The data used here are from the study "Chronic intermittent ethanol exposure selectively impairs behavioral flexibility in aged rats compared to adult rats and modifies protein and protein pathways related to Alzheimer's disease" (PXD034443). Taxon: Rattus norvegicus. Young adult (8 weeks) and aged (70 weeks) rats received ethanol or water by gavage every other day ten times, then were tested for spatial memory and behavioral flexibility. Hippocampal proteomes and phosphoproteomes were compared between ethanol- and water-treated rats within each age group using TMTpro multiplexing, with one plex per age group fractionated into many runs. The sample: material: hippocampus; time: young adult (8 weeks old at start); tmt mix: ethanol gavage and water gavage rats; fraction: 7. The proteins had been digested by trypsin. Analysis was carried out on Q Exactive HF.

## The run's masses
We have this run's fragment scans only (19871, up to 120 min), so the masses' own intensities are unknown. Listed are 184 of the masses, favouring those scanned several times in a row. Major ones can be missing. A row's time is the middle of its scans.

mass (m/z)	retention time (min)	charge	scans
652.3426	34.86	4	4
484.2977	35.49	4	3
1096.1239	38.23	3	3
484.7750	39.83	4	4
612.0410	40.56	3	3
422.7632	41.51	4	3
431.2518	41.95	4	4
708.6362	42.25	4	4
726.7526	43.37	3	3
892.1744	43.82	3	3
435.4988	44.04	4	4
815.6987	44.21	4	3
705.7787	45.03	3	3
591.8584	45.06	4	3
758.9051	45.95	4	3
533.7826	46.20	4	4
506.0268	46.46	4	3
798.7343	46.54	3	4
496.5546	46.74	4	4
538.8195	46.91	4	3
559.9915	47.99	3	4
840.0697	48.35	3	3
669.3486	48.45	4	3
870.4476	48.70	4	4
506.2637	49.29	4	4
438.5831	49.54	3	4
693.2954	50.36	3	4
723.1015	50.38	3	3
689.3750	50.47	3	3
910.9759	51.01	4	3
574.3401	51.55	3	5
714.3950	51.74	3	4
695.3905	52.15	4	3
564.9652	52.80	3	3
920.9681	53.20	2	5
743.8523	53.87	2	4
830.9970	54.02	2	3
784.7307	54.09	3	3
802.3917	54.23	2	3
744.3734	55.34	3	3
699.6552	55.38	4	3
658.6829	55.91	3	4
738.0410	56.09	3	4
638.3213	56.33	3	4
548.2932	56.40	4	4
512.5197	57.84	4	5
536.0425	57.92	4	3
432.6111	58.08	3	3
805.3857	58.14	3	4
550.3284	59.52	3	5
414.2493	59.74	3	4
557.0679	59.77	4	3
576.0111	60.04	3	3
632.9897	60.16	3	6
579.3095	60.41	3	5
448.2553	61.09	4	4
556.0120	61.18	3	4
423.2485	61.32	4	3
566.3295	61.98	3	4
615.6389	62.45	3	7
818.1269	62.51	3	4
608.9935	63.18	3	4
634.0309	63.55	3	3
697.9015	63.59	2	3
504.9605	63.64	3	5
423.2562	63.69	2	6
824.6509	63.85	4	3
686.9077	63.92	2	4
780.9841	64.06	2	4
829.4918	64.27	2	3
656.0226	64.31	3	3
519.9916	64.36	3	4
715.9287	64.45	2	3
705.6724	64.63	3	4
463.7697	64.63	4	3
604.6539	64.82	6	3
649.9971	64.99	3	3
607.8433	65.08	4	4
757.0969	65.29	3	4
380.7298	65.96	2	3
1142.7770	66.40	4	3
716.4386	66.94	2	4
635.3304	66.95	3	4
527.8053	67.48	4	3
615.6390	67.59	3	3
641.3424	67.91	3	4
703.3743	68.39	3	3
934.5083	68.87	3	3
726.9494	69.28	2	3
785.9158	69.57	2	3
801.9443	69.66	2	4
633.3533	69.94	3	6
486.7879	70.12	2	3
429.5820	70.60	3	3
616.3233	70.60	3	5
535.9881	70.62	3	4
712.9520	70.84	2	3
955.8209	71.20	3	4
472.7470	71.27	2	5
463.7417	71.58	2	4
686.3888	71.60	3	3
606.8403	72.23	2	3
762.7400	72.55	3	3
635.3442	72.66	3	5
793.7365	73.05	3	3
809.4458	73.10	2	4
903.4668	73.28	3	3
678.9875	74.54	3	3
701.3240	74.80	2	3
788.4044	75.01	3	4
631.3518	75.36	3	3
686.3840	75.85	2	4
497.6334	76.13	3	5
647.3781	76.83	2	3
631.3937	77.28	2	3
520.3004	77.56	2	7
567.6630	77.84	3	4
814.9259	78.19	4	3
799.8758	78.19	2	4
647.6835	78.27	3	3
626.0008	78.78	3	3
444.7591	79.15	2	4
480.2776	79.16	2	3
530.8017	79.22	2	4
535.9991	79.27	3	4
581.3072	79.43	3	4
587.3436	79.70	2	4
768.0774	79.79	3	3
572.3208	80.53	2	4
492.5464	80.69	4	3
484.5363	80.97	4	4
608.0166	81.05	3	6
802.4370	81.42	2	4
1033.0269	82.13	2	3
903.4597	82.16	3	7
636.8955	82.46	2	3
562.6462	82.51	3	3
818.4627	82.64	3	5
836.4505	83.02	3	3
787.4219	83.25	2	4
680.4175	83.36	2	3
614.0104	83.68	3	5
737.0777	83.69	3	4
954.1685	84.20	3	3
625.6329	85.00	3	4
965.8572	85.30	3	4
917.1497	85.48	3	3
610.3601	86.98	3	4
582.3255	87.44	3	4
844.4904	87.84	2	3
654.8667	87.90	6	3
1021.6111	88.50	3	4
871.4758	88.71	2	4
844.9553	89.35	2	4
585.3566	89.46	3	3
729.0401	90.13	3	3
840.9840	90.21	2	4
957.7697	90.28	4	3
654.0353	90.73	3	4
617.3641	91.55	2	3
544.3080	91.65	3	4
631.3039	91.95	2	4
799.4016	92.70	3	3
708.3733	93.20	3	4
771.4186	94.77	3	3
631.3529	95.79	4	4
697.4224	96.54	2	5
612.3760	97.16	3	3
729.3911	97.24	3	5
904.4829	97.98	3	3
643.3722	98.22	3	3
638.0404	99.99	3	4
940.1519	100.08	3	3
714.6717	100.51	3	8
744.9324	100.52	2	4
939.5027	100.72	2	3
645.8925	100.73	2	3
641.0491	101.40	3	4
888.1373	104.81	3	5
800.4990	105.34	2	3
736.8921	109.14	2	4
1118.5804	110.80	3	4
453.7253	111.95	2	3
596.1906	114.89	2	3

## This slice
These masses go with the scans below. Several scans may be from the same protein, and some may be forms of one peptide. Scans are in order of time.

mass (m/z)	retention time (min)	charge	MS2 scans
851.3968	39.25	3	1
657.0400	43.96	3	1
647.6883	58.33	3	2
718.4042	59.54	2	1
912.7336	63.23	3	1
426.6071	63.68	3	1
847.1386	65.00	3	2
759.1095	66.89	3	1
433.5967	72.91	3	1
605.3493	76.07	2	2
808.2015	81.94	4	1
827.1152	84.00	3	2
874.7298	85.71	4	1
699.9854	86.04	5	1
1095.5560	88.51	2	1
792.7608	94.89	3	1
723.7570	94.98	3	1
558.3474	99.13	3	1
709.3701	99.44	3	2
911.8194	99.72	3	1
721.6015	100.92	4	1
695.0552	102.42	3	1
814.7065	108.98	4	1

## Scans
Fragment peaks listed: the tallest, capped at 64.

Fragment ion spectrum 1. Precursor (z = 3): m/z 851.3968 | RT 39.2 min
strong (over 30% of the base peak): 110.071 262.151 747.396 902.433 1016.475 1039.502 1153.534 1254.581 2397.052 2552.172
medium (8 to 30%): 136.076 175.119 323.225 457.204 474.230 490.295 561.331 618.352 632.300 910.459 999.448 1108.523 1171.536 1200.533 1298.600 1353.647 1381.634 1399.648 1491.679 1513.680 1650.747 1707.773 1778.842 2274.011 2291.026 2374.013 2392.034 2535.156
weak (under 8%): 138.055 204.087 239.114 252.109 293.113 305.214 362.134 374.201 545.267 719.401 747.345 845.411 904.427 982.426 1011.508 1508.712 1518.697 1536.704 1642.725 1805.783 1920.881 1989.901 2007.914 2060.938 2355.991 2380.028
Putative IDs:
1. (+304.21)-GQAGEYEC(+57.02)VTHNGVNSAPDSR (99%)
Source protein: IgLON family member 5 (Iglon5, A0ABK0LA63)
Ions assigned: 175.119 -> y1, 262.151 -> y2, 474.230 -> y4, 545.267 -> y5, 632.300 -> y6, 845.411 -> y8, 902.433 -> y9, 1016.475 -> y10, 1153.534 -> y11, 1254.581 -> y12, 1353.647 -> y13, 1513.680 -> y14, 1642.725 -> y15, 1805.783 -> y16, 490.295 -> b2, 561.331 -> b3, 618.352 -> b4, 747.396 -> b5, 910.459 -> b6, 1039.502 -> b7, 1298.600 -> b9, 1399.648 -> b10, 1536.704 -> b11, 1650.747 -> b12, 1707.773 -> b13, 1920.881 -> b15, 2007.914 -> b16, 2291.026 -> b19, 457.204 -> y4-NH3, 999.448 -> y10-NH3, 1381.634 -> b10-H2O, 1518.697 -> b11-H2O, 1989.901 -> b16-H2O, 2060.938 -> b17-H2O, 2274.011 -> b19-NH3, 719.401 -> a5, 1011.508 -> a7, 1508.712 -> a11, 2552.172 -> precursor, 239.114 -> internal TH, 252.109 -> internal HN, 293.113 -> internal EY, 110.071 -> imm(H), 136.076 -> imm(Y), 305.214 -> whole tag

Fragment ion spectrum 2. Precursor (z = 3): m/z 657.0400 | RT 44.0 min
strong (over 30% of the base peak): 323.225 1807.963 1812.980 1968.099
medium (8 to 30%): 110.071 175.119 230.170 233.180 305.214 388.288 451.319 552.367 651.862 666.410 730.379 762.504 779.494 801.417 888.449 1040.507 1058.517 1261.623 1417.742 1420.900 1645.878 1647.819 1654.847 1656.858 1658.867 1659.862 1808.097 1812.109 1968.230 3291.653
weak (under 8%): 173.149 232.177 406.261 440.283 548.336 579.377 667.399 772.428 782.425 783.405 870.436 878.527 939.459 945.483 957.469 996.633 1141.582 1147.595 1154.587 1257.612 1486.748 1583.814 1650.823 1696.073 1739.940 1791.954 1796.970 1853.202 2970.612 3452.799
Putative IDs:
1. (+304.21)-SHNSASSTLLSQK(+304.21) with an M+1 precursor (99%)
Source protein: Rab11 family-interacting protein 5 (Rab11fip5, A0A0G2K1W1)
Ions assigned: 451.319 -> y1, 579.377 -> y2, 666.410 -> y3, 779.494 -> y4, 730.379 -> b4, 801.417 -> b5, 888.449 -> b6, 783.405 -> b5-H2O, 870.436 -> b6-H2O, 957.469 -> b7-H2O, 1058.517 -> b8-H2O, 1968.099 -> precursor, 110.071 -> imm(H), 305.214 -> whole tag

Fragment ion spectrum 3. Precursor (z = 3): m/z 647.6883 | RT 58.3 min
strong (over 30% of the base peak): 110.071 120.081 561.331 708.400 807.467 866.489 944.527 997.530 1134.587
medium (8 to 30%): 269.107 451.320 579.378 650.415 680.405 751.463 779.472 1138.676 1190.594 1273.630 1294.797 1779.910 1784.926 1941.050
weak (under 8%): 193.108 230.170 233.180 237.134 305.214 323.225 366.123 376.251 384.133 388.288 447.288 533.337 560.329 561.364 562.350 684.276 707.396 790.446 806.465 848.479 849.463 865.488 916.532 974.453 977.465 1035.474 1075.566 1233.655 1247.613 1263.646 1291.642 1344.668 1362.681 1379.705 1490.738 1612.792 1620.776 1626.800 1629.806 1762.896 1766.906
Putative IDs:
1. (+304.21)-AANFVHMDTAQK(+304.21) (99%)
Source protein: Calcium/calmodulin-dependent protein kinase type IV (Camk4, P13234)
Ions assigned: 451.320 -> y1, 579.378 -> y2, 650.415 -> y3, 751.463 -> y4, 866.489 -> y5, 997.530 -> y6, 1134.587 -> y7, 1233.655 -> y8, 376.251 -> b1, 447.288 -> b2, 561.331 -> b3, 708.400 -> b4, 807.467 -> b5, 944.527 -> b6, 1075.566 -> b7, 1190.594 -> b8, 1291.642 -> b9, 1362.681 -> b10, 1490.738 -> b11, 561.364 -> y2-H2O, 562.350 -> y2-NH3, 848.479 -> y5-H2O, 849.463 -> y5-NH3, 790.446 -> b5-NH3, 1273.630 -> b9-H2O, 1344.668 -> b10-H2O, 533.337 -> a3, 680.405 -> a4, 779.472 -> a5, 916.532 -> a6, 1263.646 -> a9, 1941.050 -> precursor, 237.134 -> internal VH, 269.107 -> internal HM, 384.133 -> internal HMD, 110.071 -> imm(H), 120.081 -> imm(F), 305.214 -> whole tag

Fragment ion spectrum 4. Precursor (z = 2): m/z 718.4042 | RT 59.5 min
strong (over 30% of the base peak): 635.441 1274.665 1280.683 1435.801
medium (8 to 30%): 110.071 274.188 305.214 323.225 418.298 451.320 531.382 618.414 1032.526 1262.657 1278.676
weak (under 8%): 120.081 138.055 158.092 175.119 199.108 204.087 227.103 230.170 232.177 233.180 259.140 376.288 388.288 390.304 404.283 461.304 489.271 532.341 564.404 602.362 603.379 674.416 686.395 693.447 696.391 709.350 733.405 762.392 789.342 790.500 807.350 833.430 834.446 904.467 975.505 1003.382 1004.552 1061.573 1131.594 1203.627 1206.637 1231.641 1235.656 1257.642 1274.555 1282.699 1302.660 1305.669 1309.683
Putative IDs:
1. (+304.21)-VGAAAC(+57.02)LGGVTR (90%)
Source protein: H(+)/Cl(-) exchange transporter 3 (Clcn3, P51792) (or a close relative)
Ions assigned: 175.119 -> y1, 602.362 -> y6, 762.392 -> y7, 833.430 -> y8, 904.467 -> y9, 975.505 -> y10, 1032.526 -> y11, 404.283 -> b1, 461.304 -> b2, 532.341 -> b3, 603.379 -> b4, 674.416 -> b5, 834.446 -> b6, 1004.552 -> b8, 1061.573 -> b9, 158.092 -> y1-NH3, 259.140 -> y2-NH3, 376.288 -> a1, 1435.801 -> precursor, 305.214 -> whole tag

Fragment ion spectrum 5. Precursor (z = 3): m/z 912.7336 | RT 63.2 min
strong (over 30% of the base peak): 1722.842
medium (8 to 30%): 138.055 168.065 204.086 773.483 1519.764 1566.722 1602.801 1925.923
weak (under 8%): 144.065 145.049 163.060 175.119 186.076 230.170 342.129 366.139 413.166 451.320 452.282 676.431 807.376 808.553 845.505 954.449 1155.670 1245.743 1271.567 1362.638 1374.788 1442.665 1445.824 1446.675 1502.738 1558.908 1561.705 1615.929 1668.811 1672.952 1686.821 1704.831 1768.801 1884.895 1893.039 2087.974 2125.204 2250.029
Putative IDs:
1. (+304.21)-FN(+1216.42)FTNC(+57.02)ASVR (90%)
Source protein: Plexin C1 (Plxnc1, A0A8I5ZKT8)
Ions assigned: 175.119 -> y1, 807.376 -> y7, 954.449 -> y8, 452.282 -> b1, 138.055 -> HexNAc fragment oxonium, 144.065 -> HexNAc fragment oxonium, 168.065 -> HexNAc-2H2O oxonium, 186.076 -> HexNAc-H2O oxonium, 204.086 -> HexNAc oxonium, 366.139 -> HexHexNAc oxonium, 1519.764 -> Y0, 1722.842 -> Y1, 1925.923 -> Y2, 2087.974 -> Y3, 2250.029 -> Y4

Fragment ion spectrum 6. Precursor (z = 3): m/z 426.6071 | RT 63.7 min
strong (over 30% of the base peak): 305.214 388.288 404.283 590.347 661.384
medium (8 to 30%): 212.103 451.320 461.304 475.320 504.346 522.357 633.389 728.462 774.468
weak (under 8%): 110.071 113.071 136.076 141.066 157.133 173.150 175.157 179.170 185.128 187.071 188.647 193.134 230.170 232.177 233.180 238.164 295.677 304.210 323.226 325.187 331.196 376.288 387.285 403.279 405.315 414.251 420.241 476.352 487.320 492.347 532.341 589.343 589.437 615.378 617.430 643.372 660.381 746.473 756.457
Putative IDs:
1. (+304.21)-VAPSAPK(+304.21) (15%)
2. (+304.21)-SPPGLAK(+304.21) (15%)
3. something else (70%)
Different peptides fit this precursor.
Source protein: Biorientation of chromosomes in cell division 1-like 1 (Bod1l1, M0RC54), if the peptide is right
Ions assigned (first sequence): 451.320 -> y1, 404.283 -> b1, 475.320 -> b2, 376.288 -> a1, 305.214 -> whole tag

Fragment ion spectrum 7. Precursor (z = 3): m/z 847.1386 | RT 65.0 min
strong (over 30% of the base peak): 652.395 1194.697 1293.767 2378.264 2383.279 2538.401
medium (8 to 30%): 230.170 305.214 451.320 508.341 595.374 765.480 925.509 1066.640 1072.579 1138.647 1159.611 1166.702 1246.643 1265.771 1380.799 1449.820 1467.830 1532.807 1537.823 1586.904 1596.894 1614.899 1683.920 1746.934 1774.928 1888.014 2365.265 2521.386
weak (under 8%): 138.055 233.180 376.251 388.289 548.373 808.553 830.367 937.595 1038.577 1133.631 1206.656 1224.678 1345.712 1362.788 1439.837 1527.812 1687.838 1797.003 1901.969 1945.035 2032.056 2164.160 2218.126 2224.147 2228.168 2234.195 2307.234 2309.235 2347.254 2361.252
Putative IDs:
1. (+304.21)-AK(+304.21)EEQVSSFC(+57.02)LGSGK(+304.21) (99%)
Source protein: G-protein coupled receptor-associated sorting protein 1 (Gprasp1, Q920R4)
Ions assigned: 451.320 -> y1, 508.341 -> y2, 595.374 -> y3, 652.395 -> y4, 765.480 -> y5, 925.509 -> y6, 1072.579 -> y7, 1159.611 -> y8, 1246.643 -> y9, 1345.712 -> y10, 2164.160 -> y14, 376.251 -> b1, 808.553 -> b2, 937.595 -> b3, 1066.640 -> b4, 1194.697 -> b5, 1293.767 -> b6, 1380.799 -> b7, 1467.830 -> b8, 1614.899 -> b9, 1774.928 -> b10, 1888.014 -> b11, 1945.035 -> b12, 2032.056 -> b13, 1362.788 -> b7-H2O, 1449.820 -> b8-H2O, 1596.894 -> b9-H2O, 1166.702 -> a5, 1265.771 -> a6, 1439.837 -> a8, 1586.904 -> a9, 1746.934 -> a10, 305.214 -> whole tag

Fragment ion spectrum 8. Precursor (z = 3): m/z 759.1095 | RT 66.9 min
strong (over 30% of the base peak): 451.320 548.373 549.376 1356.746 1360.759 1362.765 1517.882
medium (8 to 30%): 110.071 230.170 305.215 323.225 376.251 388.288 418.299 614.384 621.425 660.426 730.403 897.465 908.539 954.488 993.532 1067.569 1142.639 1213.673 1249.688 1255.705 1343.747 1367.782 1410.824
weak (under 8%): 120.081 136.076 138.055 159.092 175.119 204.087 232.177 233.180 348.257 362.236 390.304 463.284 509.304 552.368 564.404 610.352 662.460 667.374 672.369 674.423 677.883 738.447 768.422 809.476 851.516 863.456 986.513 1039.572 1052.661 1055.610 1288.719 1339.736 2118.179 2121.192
Putative IDs:
1. (+304.21)-LK(+304.21)SDWEVQETK(+304.21) (90%)
Source protein: Ciliary rootlet coiled-coil, rootletin family member 2 (Crocc2, A0A8I6ABS7)
Ions assigned: 451.320 -> y1, 552.368 -> y2, 809.476 -> y4, 908.539 -> y5, 418.299 -> b1, 1052.661 -> b4, 1367.782 -> b6, 390.304 -> a1, 159.092 -> imm(W), 305.215 -> whole tag

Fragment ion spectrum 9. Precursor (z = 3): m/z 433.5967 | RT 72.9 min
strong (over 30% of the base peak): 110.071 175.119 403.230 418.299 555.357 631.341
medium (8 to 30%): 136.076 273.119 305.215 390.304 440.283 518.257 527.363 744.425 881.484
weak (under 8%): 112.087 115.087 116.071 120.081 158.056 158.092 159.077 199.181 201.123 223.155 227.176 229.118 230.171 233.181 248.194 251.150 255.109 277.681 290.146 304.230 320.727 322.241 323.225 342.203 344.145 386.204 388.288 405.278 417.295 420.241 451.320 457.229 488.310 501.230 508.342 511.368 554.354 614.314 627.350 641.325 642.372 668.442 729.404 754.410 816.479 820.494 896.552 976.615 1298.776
Putative IDs:
1. (+304.21)-LHILDLDR (99%)
Source protein: Similar to leucine rich repeat containing 10 (Predicted) (Lrrc10b, A6I032)
Ions assigned: 175.119 -> y1, 290.146 -> y2, 403.230 -> y3, 518.257 -> y4, 631.341 -> y5, 744.425 -> y6, 881.484 -> y7, 418.299 -> b1, 555.357 -> b2, 668.442 -> b3, 896.552 -> b5, 158.092 -> y1-NH3, 273.119 -> y2-NH3, 386.204 -> y3-NH3, 501.230 -> y4-NH3, 614.314 -> y5-NH3, 390.304 -> a1, 527.363 -> a2, 1298.776 -> precursor, 199.181 -> internal IL-CO, 201.123 -> internal LD-CO, 223.155 -> internal HI-CO, 227.176 -> internal IL, 229.118 -> internal LD, 251.150 -> internal HI, 342.203 -> internal ILD, 344.145 -> internal DLD, 457.229 -> internal LDLD, 110.071 -> imm(H), 112.087 -> imm(R-NH3), 305.215 -> whole tag

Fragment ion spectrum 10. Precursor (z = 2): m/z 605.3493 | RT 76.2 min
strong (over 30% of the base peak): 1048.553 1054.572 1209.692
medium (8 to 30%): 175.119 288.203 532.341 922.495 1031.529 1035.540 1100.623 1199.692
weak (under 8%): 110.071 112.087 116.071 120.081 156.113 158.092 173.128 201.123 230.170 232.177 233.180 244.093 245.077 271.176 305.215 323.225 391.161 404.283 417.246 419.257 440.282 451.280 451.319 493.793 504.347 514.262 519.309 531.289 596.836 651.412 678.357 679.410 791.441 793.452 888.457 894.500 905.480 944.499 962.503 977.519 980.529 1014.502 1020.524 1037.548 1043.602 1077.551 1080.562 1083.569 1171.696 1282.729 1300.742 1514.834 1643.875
Putative IDs:
1. (+304.21)-NLFNELR (99%)
Source protein: Transmembrane protein 33 (Tmem33, Q9Z142)
Ions assigned: 175.119 -> y1, 288.203 -> y2, 417.246 -> y3, 531.289 -> y4, 678.357 -> y5, 791.441 -> y6, 419.257 -> b1, 532.341 -> b2, 679.410 -> b3, 793.452 -> b4, 922.495 -> b5, 158.092 -> y1-NH3, 271.176 -> y2-NH3, 514.262 -> y4-NH3, 504.347 -> a2, 651.412 -> a3, 894.500 -> a5, 596.836 -> precursor-NH3^2, 1209.692 -> precursor, 391.161 -> internal FNE, 112.087 -> imm(R-NH3), 120.081 -> imm(F), 305.215 -> whole tag

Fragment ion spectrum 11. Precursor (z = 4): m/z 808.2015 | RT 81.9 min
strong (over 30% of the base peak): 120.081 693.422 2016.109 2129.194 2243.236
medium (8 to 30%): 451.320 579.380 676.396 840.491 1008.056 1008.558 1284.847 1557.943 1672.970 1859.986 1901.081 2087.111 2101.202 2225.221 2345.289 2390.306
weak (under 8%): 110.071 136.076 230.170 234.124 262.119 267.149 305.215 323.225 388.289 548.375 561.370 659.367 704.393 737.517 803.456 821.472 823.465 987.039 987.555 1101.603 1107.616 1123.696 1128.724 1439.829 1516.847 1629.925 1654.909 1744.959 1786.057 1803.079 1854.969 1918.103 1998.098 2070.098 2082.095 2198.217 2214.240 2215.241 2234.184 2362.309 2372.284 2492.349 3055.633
Putative IDs:
1. (+304.21)-K(+304.21)K(+304.21)DASDDLDDLNFFNQK(+304.21) (99%)
Source protein: Eukaryotic translation initiation factor 2 subunit 2 (Eif2s2, A6KI11)
Ions assigned: 451.320 -> y1, 579.380 -> y2, 693.422 -> y3, 840.491 -> y4, 987.555 -> y5, 1101.603 -> y6, 737.517 -> b1, 1284.847 -> b3, 1557.943 -> b6, 1672.970 -> b7, 1786.057 -> b8, 1901.081 -> b9, 2016.109 -> b10, 1008.558 -> b10^2, 2129.194 -> b11, 2243.236 -> b12, 2390.306 -> b13, 561.370 -> y2-H2O, 676.396 -> y3-NH3, 823.465 -> y4-NH3, 1998.098 -> b10-H2O, 2225.221 -> b12-H2O, 2372.284 -> b13-H2O, 2101.202 -> a11, 2215.241 -> a12, 2362.309 -> a13, 234.124 -> internal NF-CO, 262.119 -> internal NF, 120.081 -> imm(F), 305.215 -> whole tag

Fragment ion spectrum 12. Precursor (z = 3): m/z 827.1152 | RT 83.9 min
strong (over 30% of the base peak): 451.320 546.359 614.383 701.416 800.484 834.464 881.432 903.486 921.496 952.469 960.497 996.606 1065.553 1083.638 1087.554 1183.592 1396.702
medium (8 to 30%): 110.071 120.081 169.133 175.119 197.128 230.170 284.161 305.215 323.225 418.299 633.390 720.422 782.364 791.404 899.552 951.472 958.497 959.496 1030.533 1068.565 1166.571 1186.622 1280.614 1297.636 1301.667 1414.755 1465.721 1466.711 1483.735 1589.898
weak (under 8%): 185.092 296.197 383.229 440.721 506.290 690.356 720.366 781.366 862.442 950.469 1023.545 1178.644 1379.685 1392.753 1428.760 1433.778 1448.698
Putative IDs:
1. (+304.21)-IQSSNSFDNVSPVVSYK(+304.21) (99%)
Source protein: Integrin subunit alpha V (Itgav, F1LZX9)
Ions assigned: 451.320 -> y1, 614.383 -> y2, 701.416 -> y3, 800.484 -> y4, 899.552 -> y5, 996.606 -> y6, 1083.638 -> y7, 418.299 -> b1, 546.359 -> b2, 633.390 -> b3, 720.422 -> b4, 834.464 -> b5, 921.496 -> b6, 1068.565 -> b7, 1183.592 -> b8, 1297.636 -> b9, 1396.702 -> b10, 1483.735 -> b11, 958.497 -> y15-H2O^2, 903.486 -> b6-H2O, 1166.571 -> b8-NH3, 1280.614 -> b9-NH3, 1379.685 -> b10-NH3, 1465.721 -> b11-H2O, 1466.711 -> b11-NH3, 169.133 -> internal PV-CO, 185.092 -> internal SP, 197.128 -> internal PV, 284.161 -> internal VSP, 296.197 -> internal PVV, 383.229 -> internal VSPV, 120.081 -> imm(F), 305.215 -> whole tag

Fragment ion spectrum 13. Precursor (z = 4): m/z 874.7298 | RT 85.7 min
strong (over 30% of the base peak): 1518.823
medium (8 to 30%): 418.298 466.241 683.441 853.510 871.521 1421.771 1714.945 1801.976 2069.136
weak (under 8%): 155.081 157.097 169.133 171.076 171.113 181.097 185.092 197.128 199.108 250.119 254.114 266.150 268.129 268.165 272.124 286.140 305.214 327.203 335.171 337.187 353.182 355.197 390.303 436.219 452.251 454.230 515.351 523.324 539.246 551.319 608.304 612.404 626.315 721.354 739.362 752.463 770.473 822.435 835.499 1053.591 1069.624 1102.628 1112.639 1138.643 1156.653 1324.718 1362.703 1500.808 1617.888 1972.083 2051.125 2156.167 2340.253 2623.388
Putative IDs:
1. (+304.21)-LPPASTPTSPSSPGLSPVPPPDK(+304.21)VDGFSR (99%)
Source protein: Serine/threonine-protein phosphatase 2A 56 kDa regulatory subunit beta isoform (Ppp2r5b, Q80W83)
Ions assigned: 466.241 -> y4, 1112.639 -> y7, 1324.718 -> y9, 1421.771 -> y10, 1518.823 -> y11, 1617.888 -> y12, 1714.945 -> y13, 1801.976 -> y14, 1972.083 -> y16, 2069.136 -> y17, 2156.167 -> y18, 2340.253 -> y20, 418.298 -> b1, 515.351 -> b2, 612.404 -> b3, 683.441 -> b4, 770.473 -> b5, 871.521 -> b6, 1069.624 -> b8, 1156.653 -> b9, 1500.808 -> y11-H2O, 2051.125 -> y17-H2O, 752.463 -> b5-H2O, 853.510 -> b6-H2O, 1138.643 -> b9-H2O, 390.303 -> a1, 155.081 -> internal PG, 157.097 -> internal SP-CO, 169.133 -> internal PV-CO, 171.113 -> internal GL, 181.097 -> internal TP-H2O, 185.092 -> internal SP, 197.128 -> internal PV, 199.108 -> internal TP, 254.114 -> internal SPS-H2O, 266.150 -> internal PPA, 268.129 -> internal STP-H2O, 268.165 -> internal PGL, 272.124 -> internal SPS, 286.140 -> internal STP, 353.182 -> internal PPAS, 355.197 -> internal SPGL, 452.251 -> internal PGLSP, 454.230 -> internal PPAST, 551.319 -> internal PGLSPV, 305.214 -> whole tag

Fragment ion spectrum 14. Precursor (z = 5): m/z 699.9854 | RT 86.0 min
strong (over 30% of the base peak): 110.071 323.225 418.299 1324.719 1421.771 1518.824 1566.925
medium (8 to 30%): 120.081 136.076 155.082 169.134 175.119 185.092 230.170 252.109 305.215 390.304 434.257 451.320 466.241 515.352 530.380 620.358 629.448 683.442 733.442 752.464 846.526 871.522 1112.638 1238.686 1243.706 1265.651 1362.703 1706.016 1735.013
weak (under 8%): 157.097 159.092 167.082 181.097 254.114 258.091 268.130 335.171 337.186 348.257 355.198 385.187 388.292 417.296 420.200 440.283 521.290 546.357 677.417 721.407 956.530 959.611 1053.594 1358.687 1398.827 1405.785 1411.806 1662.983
The same neutral mass as scan 13, at another charge and at about the same time. The peaks in common include scan 13's b2, b4, b6, y4, y7, y9, y10 and y11.
Putative IDs:
1. (+304.21)-LPPASTPTSPSSPGLSPVPPPDK(+304.21)VDGFSR (90%)
Source protein: Serine/threonine-protein phosphatase 2A 56 kDa regulatory subunit beta isoform (Ppp2r5b, Q80W83)
Ions assigned: 175.119 -> y1, 466.241 -> y4, 1112.638 -> y7, 1324.719 -> y9, 1421.771 -> y10, 1518.824 -> y11, 418.299 -> b1, 515.352 -> b2, 683.442 -> b4, 871.522 -> b6, 752.464 -> b5-H2O, 390.304 -> a1, 355.198 -> internal SPGL, 120.081 -> imm(F), 305.215 -> whole tag

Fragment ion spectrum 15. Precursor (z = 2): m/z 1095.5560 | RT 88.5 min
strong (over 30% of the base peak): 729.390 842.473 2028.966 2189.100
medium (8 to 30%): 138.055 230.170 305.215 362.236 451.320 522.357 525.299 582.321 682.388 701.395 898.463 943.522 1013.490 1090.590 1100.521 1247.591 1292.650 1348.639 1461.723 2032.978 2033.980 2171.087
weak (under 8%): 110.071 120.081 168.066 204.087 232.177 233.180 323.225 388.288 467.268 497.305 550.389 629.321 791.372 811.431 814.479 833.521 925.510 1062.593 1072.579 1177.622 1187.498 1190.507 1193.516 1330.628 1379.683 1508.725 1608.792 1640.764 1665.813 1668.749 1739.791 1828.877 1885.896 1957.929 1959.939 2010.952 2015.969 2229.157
Putative IDs:
1. (+304.21)-GYGFITFSDSEC(+57.02)AK(+304.21) (99%)
Source protein: RNA-binding protein 39 (Rbm39, Q5BJP4)
Ions assigned: 451.320 -> y1, 522.357 -> y2, 682.388 -> y3, 811.431 -> y4, 898.463 -> y5, 1013.490 -> y6, 1100.521 -> y7, 1247.591 -> y8, 1348.639 -> y9, 1461.723 -> y10, 1608.792 -> y11, 1665.813 -> y12, 1828.877 -> y13, 362.236 -> b1, 525.299 -> b2, 582.321 -> b3, 729.390 -> b4, 842.473 -> b5, 943.522 -> b6, 1090.590 -> b7, 1177.622 -> b8, 1292.650 -> b9, 1379.683 -> b10, 1508.725 -> b11, 1668.749 -> b12, 1739.791 -> b13, 1330.628 -> y9-H2O, 925.510 -> b6-H2O, 1072.579 -> b7-H2O, 497.305 -> a2, 701.395 -> a4, 814.479 -> a5, 1062.593 -> a7, 1640.764 -> a12, 120.081 -> imm(F), 305.215 -> whole tag

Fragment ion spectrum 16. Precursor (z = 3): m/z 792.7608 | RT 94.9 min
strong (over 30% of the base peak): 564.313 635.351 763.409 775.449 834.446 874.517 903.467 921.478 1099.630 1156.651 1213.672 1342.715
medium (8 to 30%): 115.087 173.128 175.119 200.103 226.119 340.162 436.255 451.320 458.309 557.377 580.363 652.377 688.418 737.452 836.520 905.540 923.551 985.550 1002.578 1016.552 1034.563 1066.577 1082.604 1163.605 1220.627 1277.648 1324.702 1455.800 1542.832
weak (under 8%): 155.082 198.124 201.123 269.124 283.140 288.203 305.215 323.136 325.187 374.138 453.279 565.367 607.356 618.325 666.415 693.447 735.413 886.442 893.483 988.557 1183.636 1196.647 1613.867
Putative IDs:
1. (+304.21)-MQAQASIEGGPQVSMVGLLR (99%)
Source protein: a variant or close relative of Mitochondrial adenyl nucleotide antiporter SLC25A25 (Slc25a25, Q8K3P6)
Ions assigned: 175.119 -> y1, 288.203 -> y2, 458.309 -> y4, 557.377 -> y5, 688.418 -> y6, 775.449 -> y7, 874.517 -> y8, 1002.578 -> y9, 1099.630 -> y10, 1156.651 -> y11, 1213.672 -> y12, 1342.715 -> y13, 1455.800 -> y14, 1542.832 -> y15, 1613.867 -> y16, 436.255 -> b1, 564.313 -> b2, 635.351 -> b3, 763.409 -> b4, 834.446 -> b5, 921.478 -> b6, 1034.563 -> b7, 1163.605 -> b8, 1220.627 -> b9, 1277.648 -> b10, 985.550 -> y9-NH3, 1082.604 -> y10-NH3, 1196.647 -> y12-NH3, 1324.702 -> y13-H2O, 618.325 -> b3-NH3, 903.467 -> b6-H2O, 1016.552 -> b7-H2O, 607.356 -> a3, 735.413 -> a4, 893.483 -> a6, 155.082 -> internal GP, 173.128 -> internal SI-CO, 198.124 -> internal PQ-CO, 200.103 -> internal QA, 201.123 -> internal SI, 226.119 -> internal PQ, 283.140 -> internal GPQ, 325.187 -> internal PQV, 340.162 -> internal GGPQ, 305.215 -> whole tag

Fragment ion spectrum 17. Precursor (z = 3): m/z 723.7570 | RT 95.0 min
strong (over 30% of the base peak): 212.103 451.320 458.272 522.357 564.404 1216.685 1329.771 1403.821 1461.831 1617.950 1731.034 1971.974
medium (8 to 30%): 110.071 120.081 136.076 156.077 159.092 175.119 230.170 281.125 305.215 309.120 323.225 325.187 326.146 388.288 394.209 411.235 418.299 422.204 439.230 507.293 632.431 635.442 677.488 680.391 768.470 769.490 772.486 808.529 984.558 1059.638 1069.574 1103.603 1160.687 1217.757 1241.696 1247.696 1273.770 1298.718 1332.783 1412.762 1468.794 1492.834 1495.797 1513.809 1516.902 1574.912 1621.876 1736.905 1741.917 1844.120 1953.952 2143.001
Putative IDs:
1. GGPNIITLADIVK(+304.21)DPVSR (99%)
Source protein: Casein kinase II subunit alpha (Csnk2a1, P19139)
Ions assigned: 175.119 -> y1, 458.272 -> y4, 1217.757 -> y8, 1332.783 -> y9, 1403.821 -> y10, 1516.902 -> y11, 1617.950 -> y12, 1731.034 -> y13, 1844.120 -> y14, 212.103 -> b3, 326.146 -> b4, 439.230 -> b5, 309.120 -> b4-NH3, 422.204 -> b5-NH3, 411.235 -> a5, 325.187 -> internal PNI, 305.215 -> whole tag

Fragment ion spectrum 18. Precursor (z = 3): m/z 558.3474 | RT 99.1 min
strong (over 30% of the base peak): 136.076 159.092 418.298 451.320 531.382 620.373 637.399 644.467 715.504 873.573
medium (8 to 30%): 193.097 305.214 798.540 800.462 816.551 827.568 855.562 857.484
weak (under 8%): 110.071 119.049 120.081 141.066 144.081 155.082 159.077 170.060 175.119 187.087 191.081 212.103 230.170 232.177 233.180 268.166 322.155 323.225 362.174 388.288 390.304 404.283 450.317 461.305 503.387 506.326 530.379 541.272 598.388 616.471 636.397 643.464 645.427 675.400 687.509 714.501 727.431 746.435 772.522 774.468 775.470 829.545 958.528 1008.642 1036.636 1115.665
Putative IDs:
1. (+304.21)-LLLATGYWK(+304.21) (99%)
Source protein: Tubulin--tyrosine ligase (Ttl, Q9QXJ0)
Ions assigned: 451.320 -> y1, 637.399 -> y2, 800.462 -> y3, 857.484 -> y4, 958.528 -> y5, 418.298 -> b1, 531.382 -> b2, 644.467 -> b3, 715.504 -> b4, 816.551 -> b5, 873.573 -> b6, 1036.636 -> b7, 620.373 -> y2-NH3, 798.540 -> b5-H2O, 855.562 -> b6-H2O, 390.304 -> a1, 503.387 -> a2, 616.471 -> a3, 687.509 -> a4, 1008.642 -> a7, 141.066 -> internal TG-H2O, 159.077 -> internal TG, 136.076 -> imm(Y), 159.092 -> imm(W), 305.214 -> whole tag

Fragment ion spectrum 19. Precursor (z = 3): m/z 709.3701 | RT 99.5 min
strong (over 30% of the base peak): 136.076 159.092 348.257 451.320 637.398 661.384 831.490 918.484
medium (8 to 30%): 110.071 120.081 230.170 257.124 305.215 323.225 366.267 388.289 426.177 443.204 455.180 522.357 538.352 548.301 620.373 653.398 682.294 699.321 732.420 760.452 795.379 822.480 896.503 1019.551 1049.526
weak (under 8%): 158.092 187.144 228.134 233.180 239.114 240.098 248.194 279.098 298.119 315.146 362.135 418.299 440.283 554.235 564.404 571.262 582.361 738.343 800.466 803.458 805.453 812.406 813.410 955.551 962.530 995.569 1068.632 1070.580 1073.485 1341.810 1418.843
Putative IDs:
1. (+304.21)-DQLAADMYNFMAK(+304.21) (99%)
Source protein: Rho GTPase-activating protein 17 (Arhgap17, Q99N37)
Ions assigned: 451.320 -> y1, 522.357 -> y2, 653.398 -> y3, 800.466 -> y4, 548.301 -> b2, 661.384 -> b3, 732.420 -> b4, 803.458 -> b5, 918.484 -> b6, 1049.526 -> b7, 120.081 -> imm(F), 136.076 -> imm(Y), 305.215 -> whole tag

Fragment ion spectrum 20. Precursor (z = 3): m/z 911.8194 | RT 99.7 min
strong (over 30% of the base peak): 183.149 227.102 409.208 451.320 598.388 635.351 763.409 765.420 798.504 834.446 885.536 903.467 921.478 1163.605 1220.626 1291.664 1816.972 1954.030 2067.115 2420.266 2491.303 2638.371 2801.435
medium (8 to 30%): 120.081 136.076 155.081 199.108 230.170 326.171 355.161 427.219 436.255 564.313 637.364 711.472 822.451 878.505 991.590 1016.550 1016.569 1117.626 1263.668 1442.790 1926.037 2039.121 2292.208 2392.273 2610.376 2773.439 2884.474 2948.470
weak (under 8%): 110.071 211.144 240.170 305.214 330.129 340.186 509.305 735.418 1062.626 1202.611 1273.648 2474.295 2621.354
Putative IDs:
1. (+304.21)-MQAQASIEGAPEVTMSSLFK(+304.21) (99%)
Source protein: Mitochondrial adenyl nucleotide antiporter SLC25A25 (Slc25a25, Q8K3P6)
Ions assigned: 451.320 -> y1, 598.388 -> y2, 711.472 -> y3, 798.504 -> y4, 885.536 -> y5, 1016.569 -> y6, 1117.626 -> y7, 1442.790 -> y10, 436.255 -> b1, 564.313 -> b2, 635.351 -> b3, 763.409 -> b4, 834.446 -> b5, 921.478 -> b6, 1163.605 -> b8, 1220.626 -> b9, 1291.664 -> b10, 1954.030 -> y16-NH3, 903.467 -> b6-H2O, 1016.550 -> b7-H2O, 1202.611 -> b9-H2O, 1273.648 -> b10-H2O, 735.418 -> a4, 1263.668 -> a10, 199.108 -> internal PE-CO, 227.102 -> internal PE, 326.171 -> internal PEV, 355.161 -> internal EGAP, 427.219 -> internal PEVT, 120.081 -> imm(F), 305.214 -> whole tag

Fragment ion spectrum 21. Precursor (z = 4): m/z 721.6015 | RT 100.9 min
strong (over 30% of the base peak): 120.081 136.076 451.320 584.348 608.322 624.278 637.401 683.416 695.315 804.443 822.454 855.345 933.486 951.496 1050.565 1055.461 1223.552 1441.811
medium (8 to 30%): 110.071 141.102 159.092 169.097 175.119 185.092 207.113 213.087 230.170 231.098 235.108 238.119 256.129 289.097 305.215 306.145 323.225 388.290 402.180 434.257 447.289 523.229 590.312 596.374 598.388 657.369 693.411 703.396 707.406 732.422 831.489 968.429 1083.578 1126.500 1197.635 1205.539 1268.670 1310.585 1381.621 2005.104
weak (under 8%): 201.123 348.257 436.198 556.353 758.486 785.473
Putative IDs:
1. (+304.21)-ESSLTEVFAYAASPASLC(+57.02)ATSTC(+57.02)R (99%)
Source protein: MAP/microtubule affinity-regulating kinase 3 (Mark3, Q8VHF0)
Ions assigned: 175.119 -> y1, 436.198 -> y3, 523.229 -> y4, 624.278 -> y5, 695.315 -> y6, 855.345 -> y7, 968.429 -> y8, 1055.461 -> y9, 1126.500 -> y10, 1223.552 -> y11, 1310.585 -> y12, 1381.621 -> y13, 434.257 -> b1, 608.322 -> b3, 822.454 -> b5, 951.496 -> b6, 1050.565 -> b7, 1197.635 -> b8, 1268.670 -> b9, 1205.539 -> y11-H2O, 590.312 -> b3-H2O, 703.396 -> b4-H2O, 804.443 -> b5-H2O, 933.486 -> b6-H2O, 141.102 -> internal PA-CO, 169.097 -> internal PA, 185.092 -> internal SP, 201.123 -> internal SL, 207.113 -> internal AY-CO, 213.087 -> internal TE-H2O, 231.098 -> internal TE, 235.108 -> internal AY, 238.119 -> internal ASP-H2O, 256.129 -> internal ASP, 306.145 -> internal AYA, 120.081 -> imm(F), 136.076 -> imm(Y), 305.215 -> whole tag

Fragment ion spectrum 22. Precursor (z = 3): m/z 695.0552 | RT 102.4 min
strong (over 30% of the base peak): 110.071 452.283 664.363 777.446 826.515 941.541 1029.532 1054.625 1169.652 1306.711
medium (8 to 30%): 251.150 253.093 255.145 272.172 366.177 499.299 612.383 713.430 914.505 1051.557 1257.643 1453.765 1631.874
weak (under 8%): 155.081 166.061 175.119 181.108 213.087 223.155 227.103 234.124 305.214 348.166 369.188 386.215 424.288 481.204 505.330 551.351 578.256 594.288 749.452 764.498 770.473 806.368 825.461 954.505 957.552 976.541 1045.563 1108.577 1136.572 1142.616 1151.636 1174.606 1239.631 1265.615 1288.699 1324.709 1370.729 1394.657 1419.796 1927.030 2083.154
Putative IDs:
1. (+304.21)-FPDIHDLDLTLLNPR (99%)
Source protein: Chloride channel protein (Clcn6, A6IU39)
Ions assigned: 175.119 -> y1, 272.172 -> y2, 386.215 -> y3, 499.299 -> y4, 612.383 -> y5, 713.430 -> y6, 826.515 -> y7, 941.541 -> y8, 1054.625 -> y9, 1169.652 -> y10, 1306.711 -> y11, 1419.796 -> y12, 1631.874 -> y14, 452.283 -> b1, 664.363 -> b3, 777.446 -> b4, 914.505 -> b5, 1029.532 -> b6, 1142.616 -> b7, 1257.643 -> b8, 1370.729 -> b9, 255.145 -> y2-NH3, 369.188 -> y3-NH3, 1151.636 -> y10-H2O, 1288.699 -> y11-H2O, 1239.631 -> b8-H2O, 1453.765 -> b10-H2O, 424.288 -> a1, 749.452 -> a4, 2083.154 -> precursor, 213.087 -> internal PD, 223.155 -> internal IH-CO, 251.150 -> internal IH, 253.093 -> internal HD, 366.177 -> internal DIH, 481.204 -> internal DIHD, 578.256 -> internal PDIHD, 110.071 -> imm(H), 305.214 -> whole tag

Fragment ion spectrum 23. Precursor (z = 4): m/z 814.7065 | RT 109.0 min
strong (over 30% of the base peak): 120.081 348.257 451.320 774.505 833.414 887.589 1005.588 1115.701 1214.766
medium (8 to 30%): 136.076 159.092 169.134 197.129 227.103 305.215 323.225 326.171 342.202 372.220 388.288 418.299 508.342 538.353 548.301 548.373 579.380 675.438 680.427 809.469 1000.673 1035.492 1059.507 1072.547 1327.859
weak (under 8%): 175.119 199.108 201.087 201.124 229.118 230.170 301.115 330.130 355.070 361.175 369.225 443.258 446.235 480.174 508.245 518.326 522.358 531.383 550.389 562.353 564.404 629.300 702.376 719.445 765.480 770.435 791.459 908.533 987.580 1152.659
Putative IDs:
1. (+304.21)-ILSGVILDVIAEEFANDFPVETQK(+304.21) (99%)
Source protein: Cytoglobin (Cygb, Q921A4)
Ions assigned: 451.320 -> y1, 579.380 -> y2, 680.427 -> y3, 809.469 -> y4, 908.533 -> y5, 1005.588 -> y6, 1152.659 -> y7, 418.299 -> b1, 531.383 -> b2, 675.438 -> b4, 774.505 -> b5, 887.589 -> b6, 1000.673 -> b7, 1115.701 -> b8, 1214.766 -> b9, 1327.859 -> b10, 562.353 -> y2-NH3, 791.459 -> y4-H2O, 987.580 -> y6-H2O, 169.134 -> internal PV-CO, 197.129 -> internal PV, 201.087 -> internal AE, 201.124 -> internal LS, 229.118 -> internal LD, 301.115 -> internal AND, 326.171 -> internal PVE, 330.130 -> internal AEE, 342.202 -> internal ILD, 120.081 -> imm(F), 305.215 -> whole tag

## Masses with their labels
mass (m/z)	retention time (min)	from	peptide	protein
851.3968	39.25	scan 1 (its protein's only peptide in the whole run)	(+304.21)-GQAGEYEC(+57.02)VTHNGVNSAPDSR	Iglon5 (rests on one peptide)
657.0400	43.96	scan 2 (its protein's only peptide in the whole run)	(+304.21)-SHNSASSTLLSQK(+304.21) with an M+1 precursor	Rab11fip5 (rests on one peptide)
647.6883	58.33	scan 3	(+304.21)-AANFVHMDTAQK(+304.21)	Camk4
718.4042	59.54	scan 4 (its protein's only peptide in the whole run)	(+304.21)-VGAAAC(+57.02)LGGVTR	Clcn3 (or a close relative) (rests on one peptide)
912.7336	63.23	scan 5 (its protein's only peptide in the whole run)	(+304.21)-FN(+1216.42)FTNC(+57.02)ASVR	Plxnc1 (rests on one peptide)
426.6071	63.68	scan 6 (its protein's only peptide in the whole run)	(+304.21)-VAPSAPK(+304.21) (only a guess)	Bod1l1, if the peptide is right (rests on one peptide)
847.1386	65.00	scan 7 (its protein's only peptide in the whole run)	(+304.21)-AK(+304.21)EEQVSSFC(+57.02)LGSGK(+304.21)	Gprasp1 (rests on one peptide)
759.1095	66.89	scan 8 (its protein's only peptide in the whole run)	(+304.21)-LK(+304.21)SDWEVQETK(+304.21)	Crocc2 (rests on one peptide)
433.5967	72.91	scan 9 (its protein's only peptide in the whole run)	(+304.21)-LHILDLDR	Lrrc10b (rests on one peptide)
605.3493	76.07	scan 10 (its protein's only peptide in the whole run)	(+304.21)-NLFNELR	Tmem33 (rests on one peptide)
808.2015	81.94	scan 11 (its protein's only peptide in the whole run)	(+304.21)-K(+304.21)K(+304.21)DASDDLDDLNFFNQK(+304.21)	Eif2s2 (rests on one peptide)
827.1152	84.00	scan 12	(+304.21)-IQSSNSFDNVSPVVSYK(+304.21)	Itgav
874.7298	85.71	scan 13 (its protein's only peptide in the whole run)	(+304.21)-LPPASTPTSPSSPGLSPVPPPDK(+304.21)VDGFSR	Ppp2r5b (rests on one peptide)
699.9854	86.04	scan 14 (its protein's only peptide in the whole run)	(+304.21)-LPPASTPTSPSSPGLSPVPPPDK(+304.21)VDGFSR	Ppp2r5b (rests on one peptide)
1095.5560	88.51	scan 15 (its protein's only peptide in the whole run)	(+304.21)-GYGFITFSDSEC(+57.02)AK(+304.21)	Rbm39 (rests on one peptide)
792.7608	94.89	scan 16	(+304.21)-MQAQASIEGGPQVSMVGLLR	a variant or close relative of Slc25a25
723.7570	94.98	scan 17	GGPNIITLADIVK(+304.21)DPVSR	Csnk2a1
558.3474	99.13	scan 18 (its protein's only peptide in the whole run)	(+304.21)-LLLATGYWK(+304.21)	Ttl (rests on one peptide)
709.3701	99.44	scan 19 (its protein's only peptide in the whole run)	(+304.21)-DQLAADMYNFMAK(+304.21)	Arhgap17 (rests on one peptide)
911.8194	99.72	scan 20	(+304.21)-MQAQASIEGAPEVTMSSLFK(+304.21)	Slc25a25
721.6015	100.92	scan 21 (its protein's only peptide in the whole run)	(+304.21)-ESSLTEVFAYAASPASLC(+57.02)ATSTC(+57.02)R	Mark3 (rests on one peptide)
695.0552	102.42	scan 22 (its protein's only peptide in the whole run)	(+304.21)-FPDIHDLDLTLLNPR	Clcn6 (rests on one peptide)
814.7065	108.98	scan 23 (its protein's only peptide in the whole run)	(+304.21)-ILSGVILDVIAEEFANDFPVETQK(+304.21)	Cygb (rests on one peptide)

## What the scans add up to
- Scans 16 and 20: 2 peptides of Mitochondrial adenyl nucleotide antiporter SLC25A25 (Slc25a25, Q8K3P6) or of its close relatives.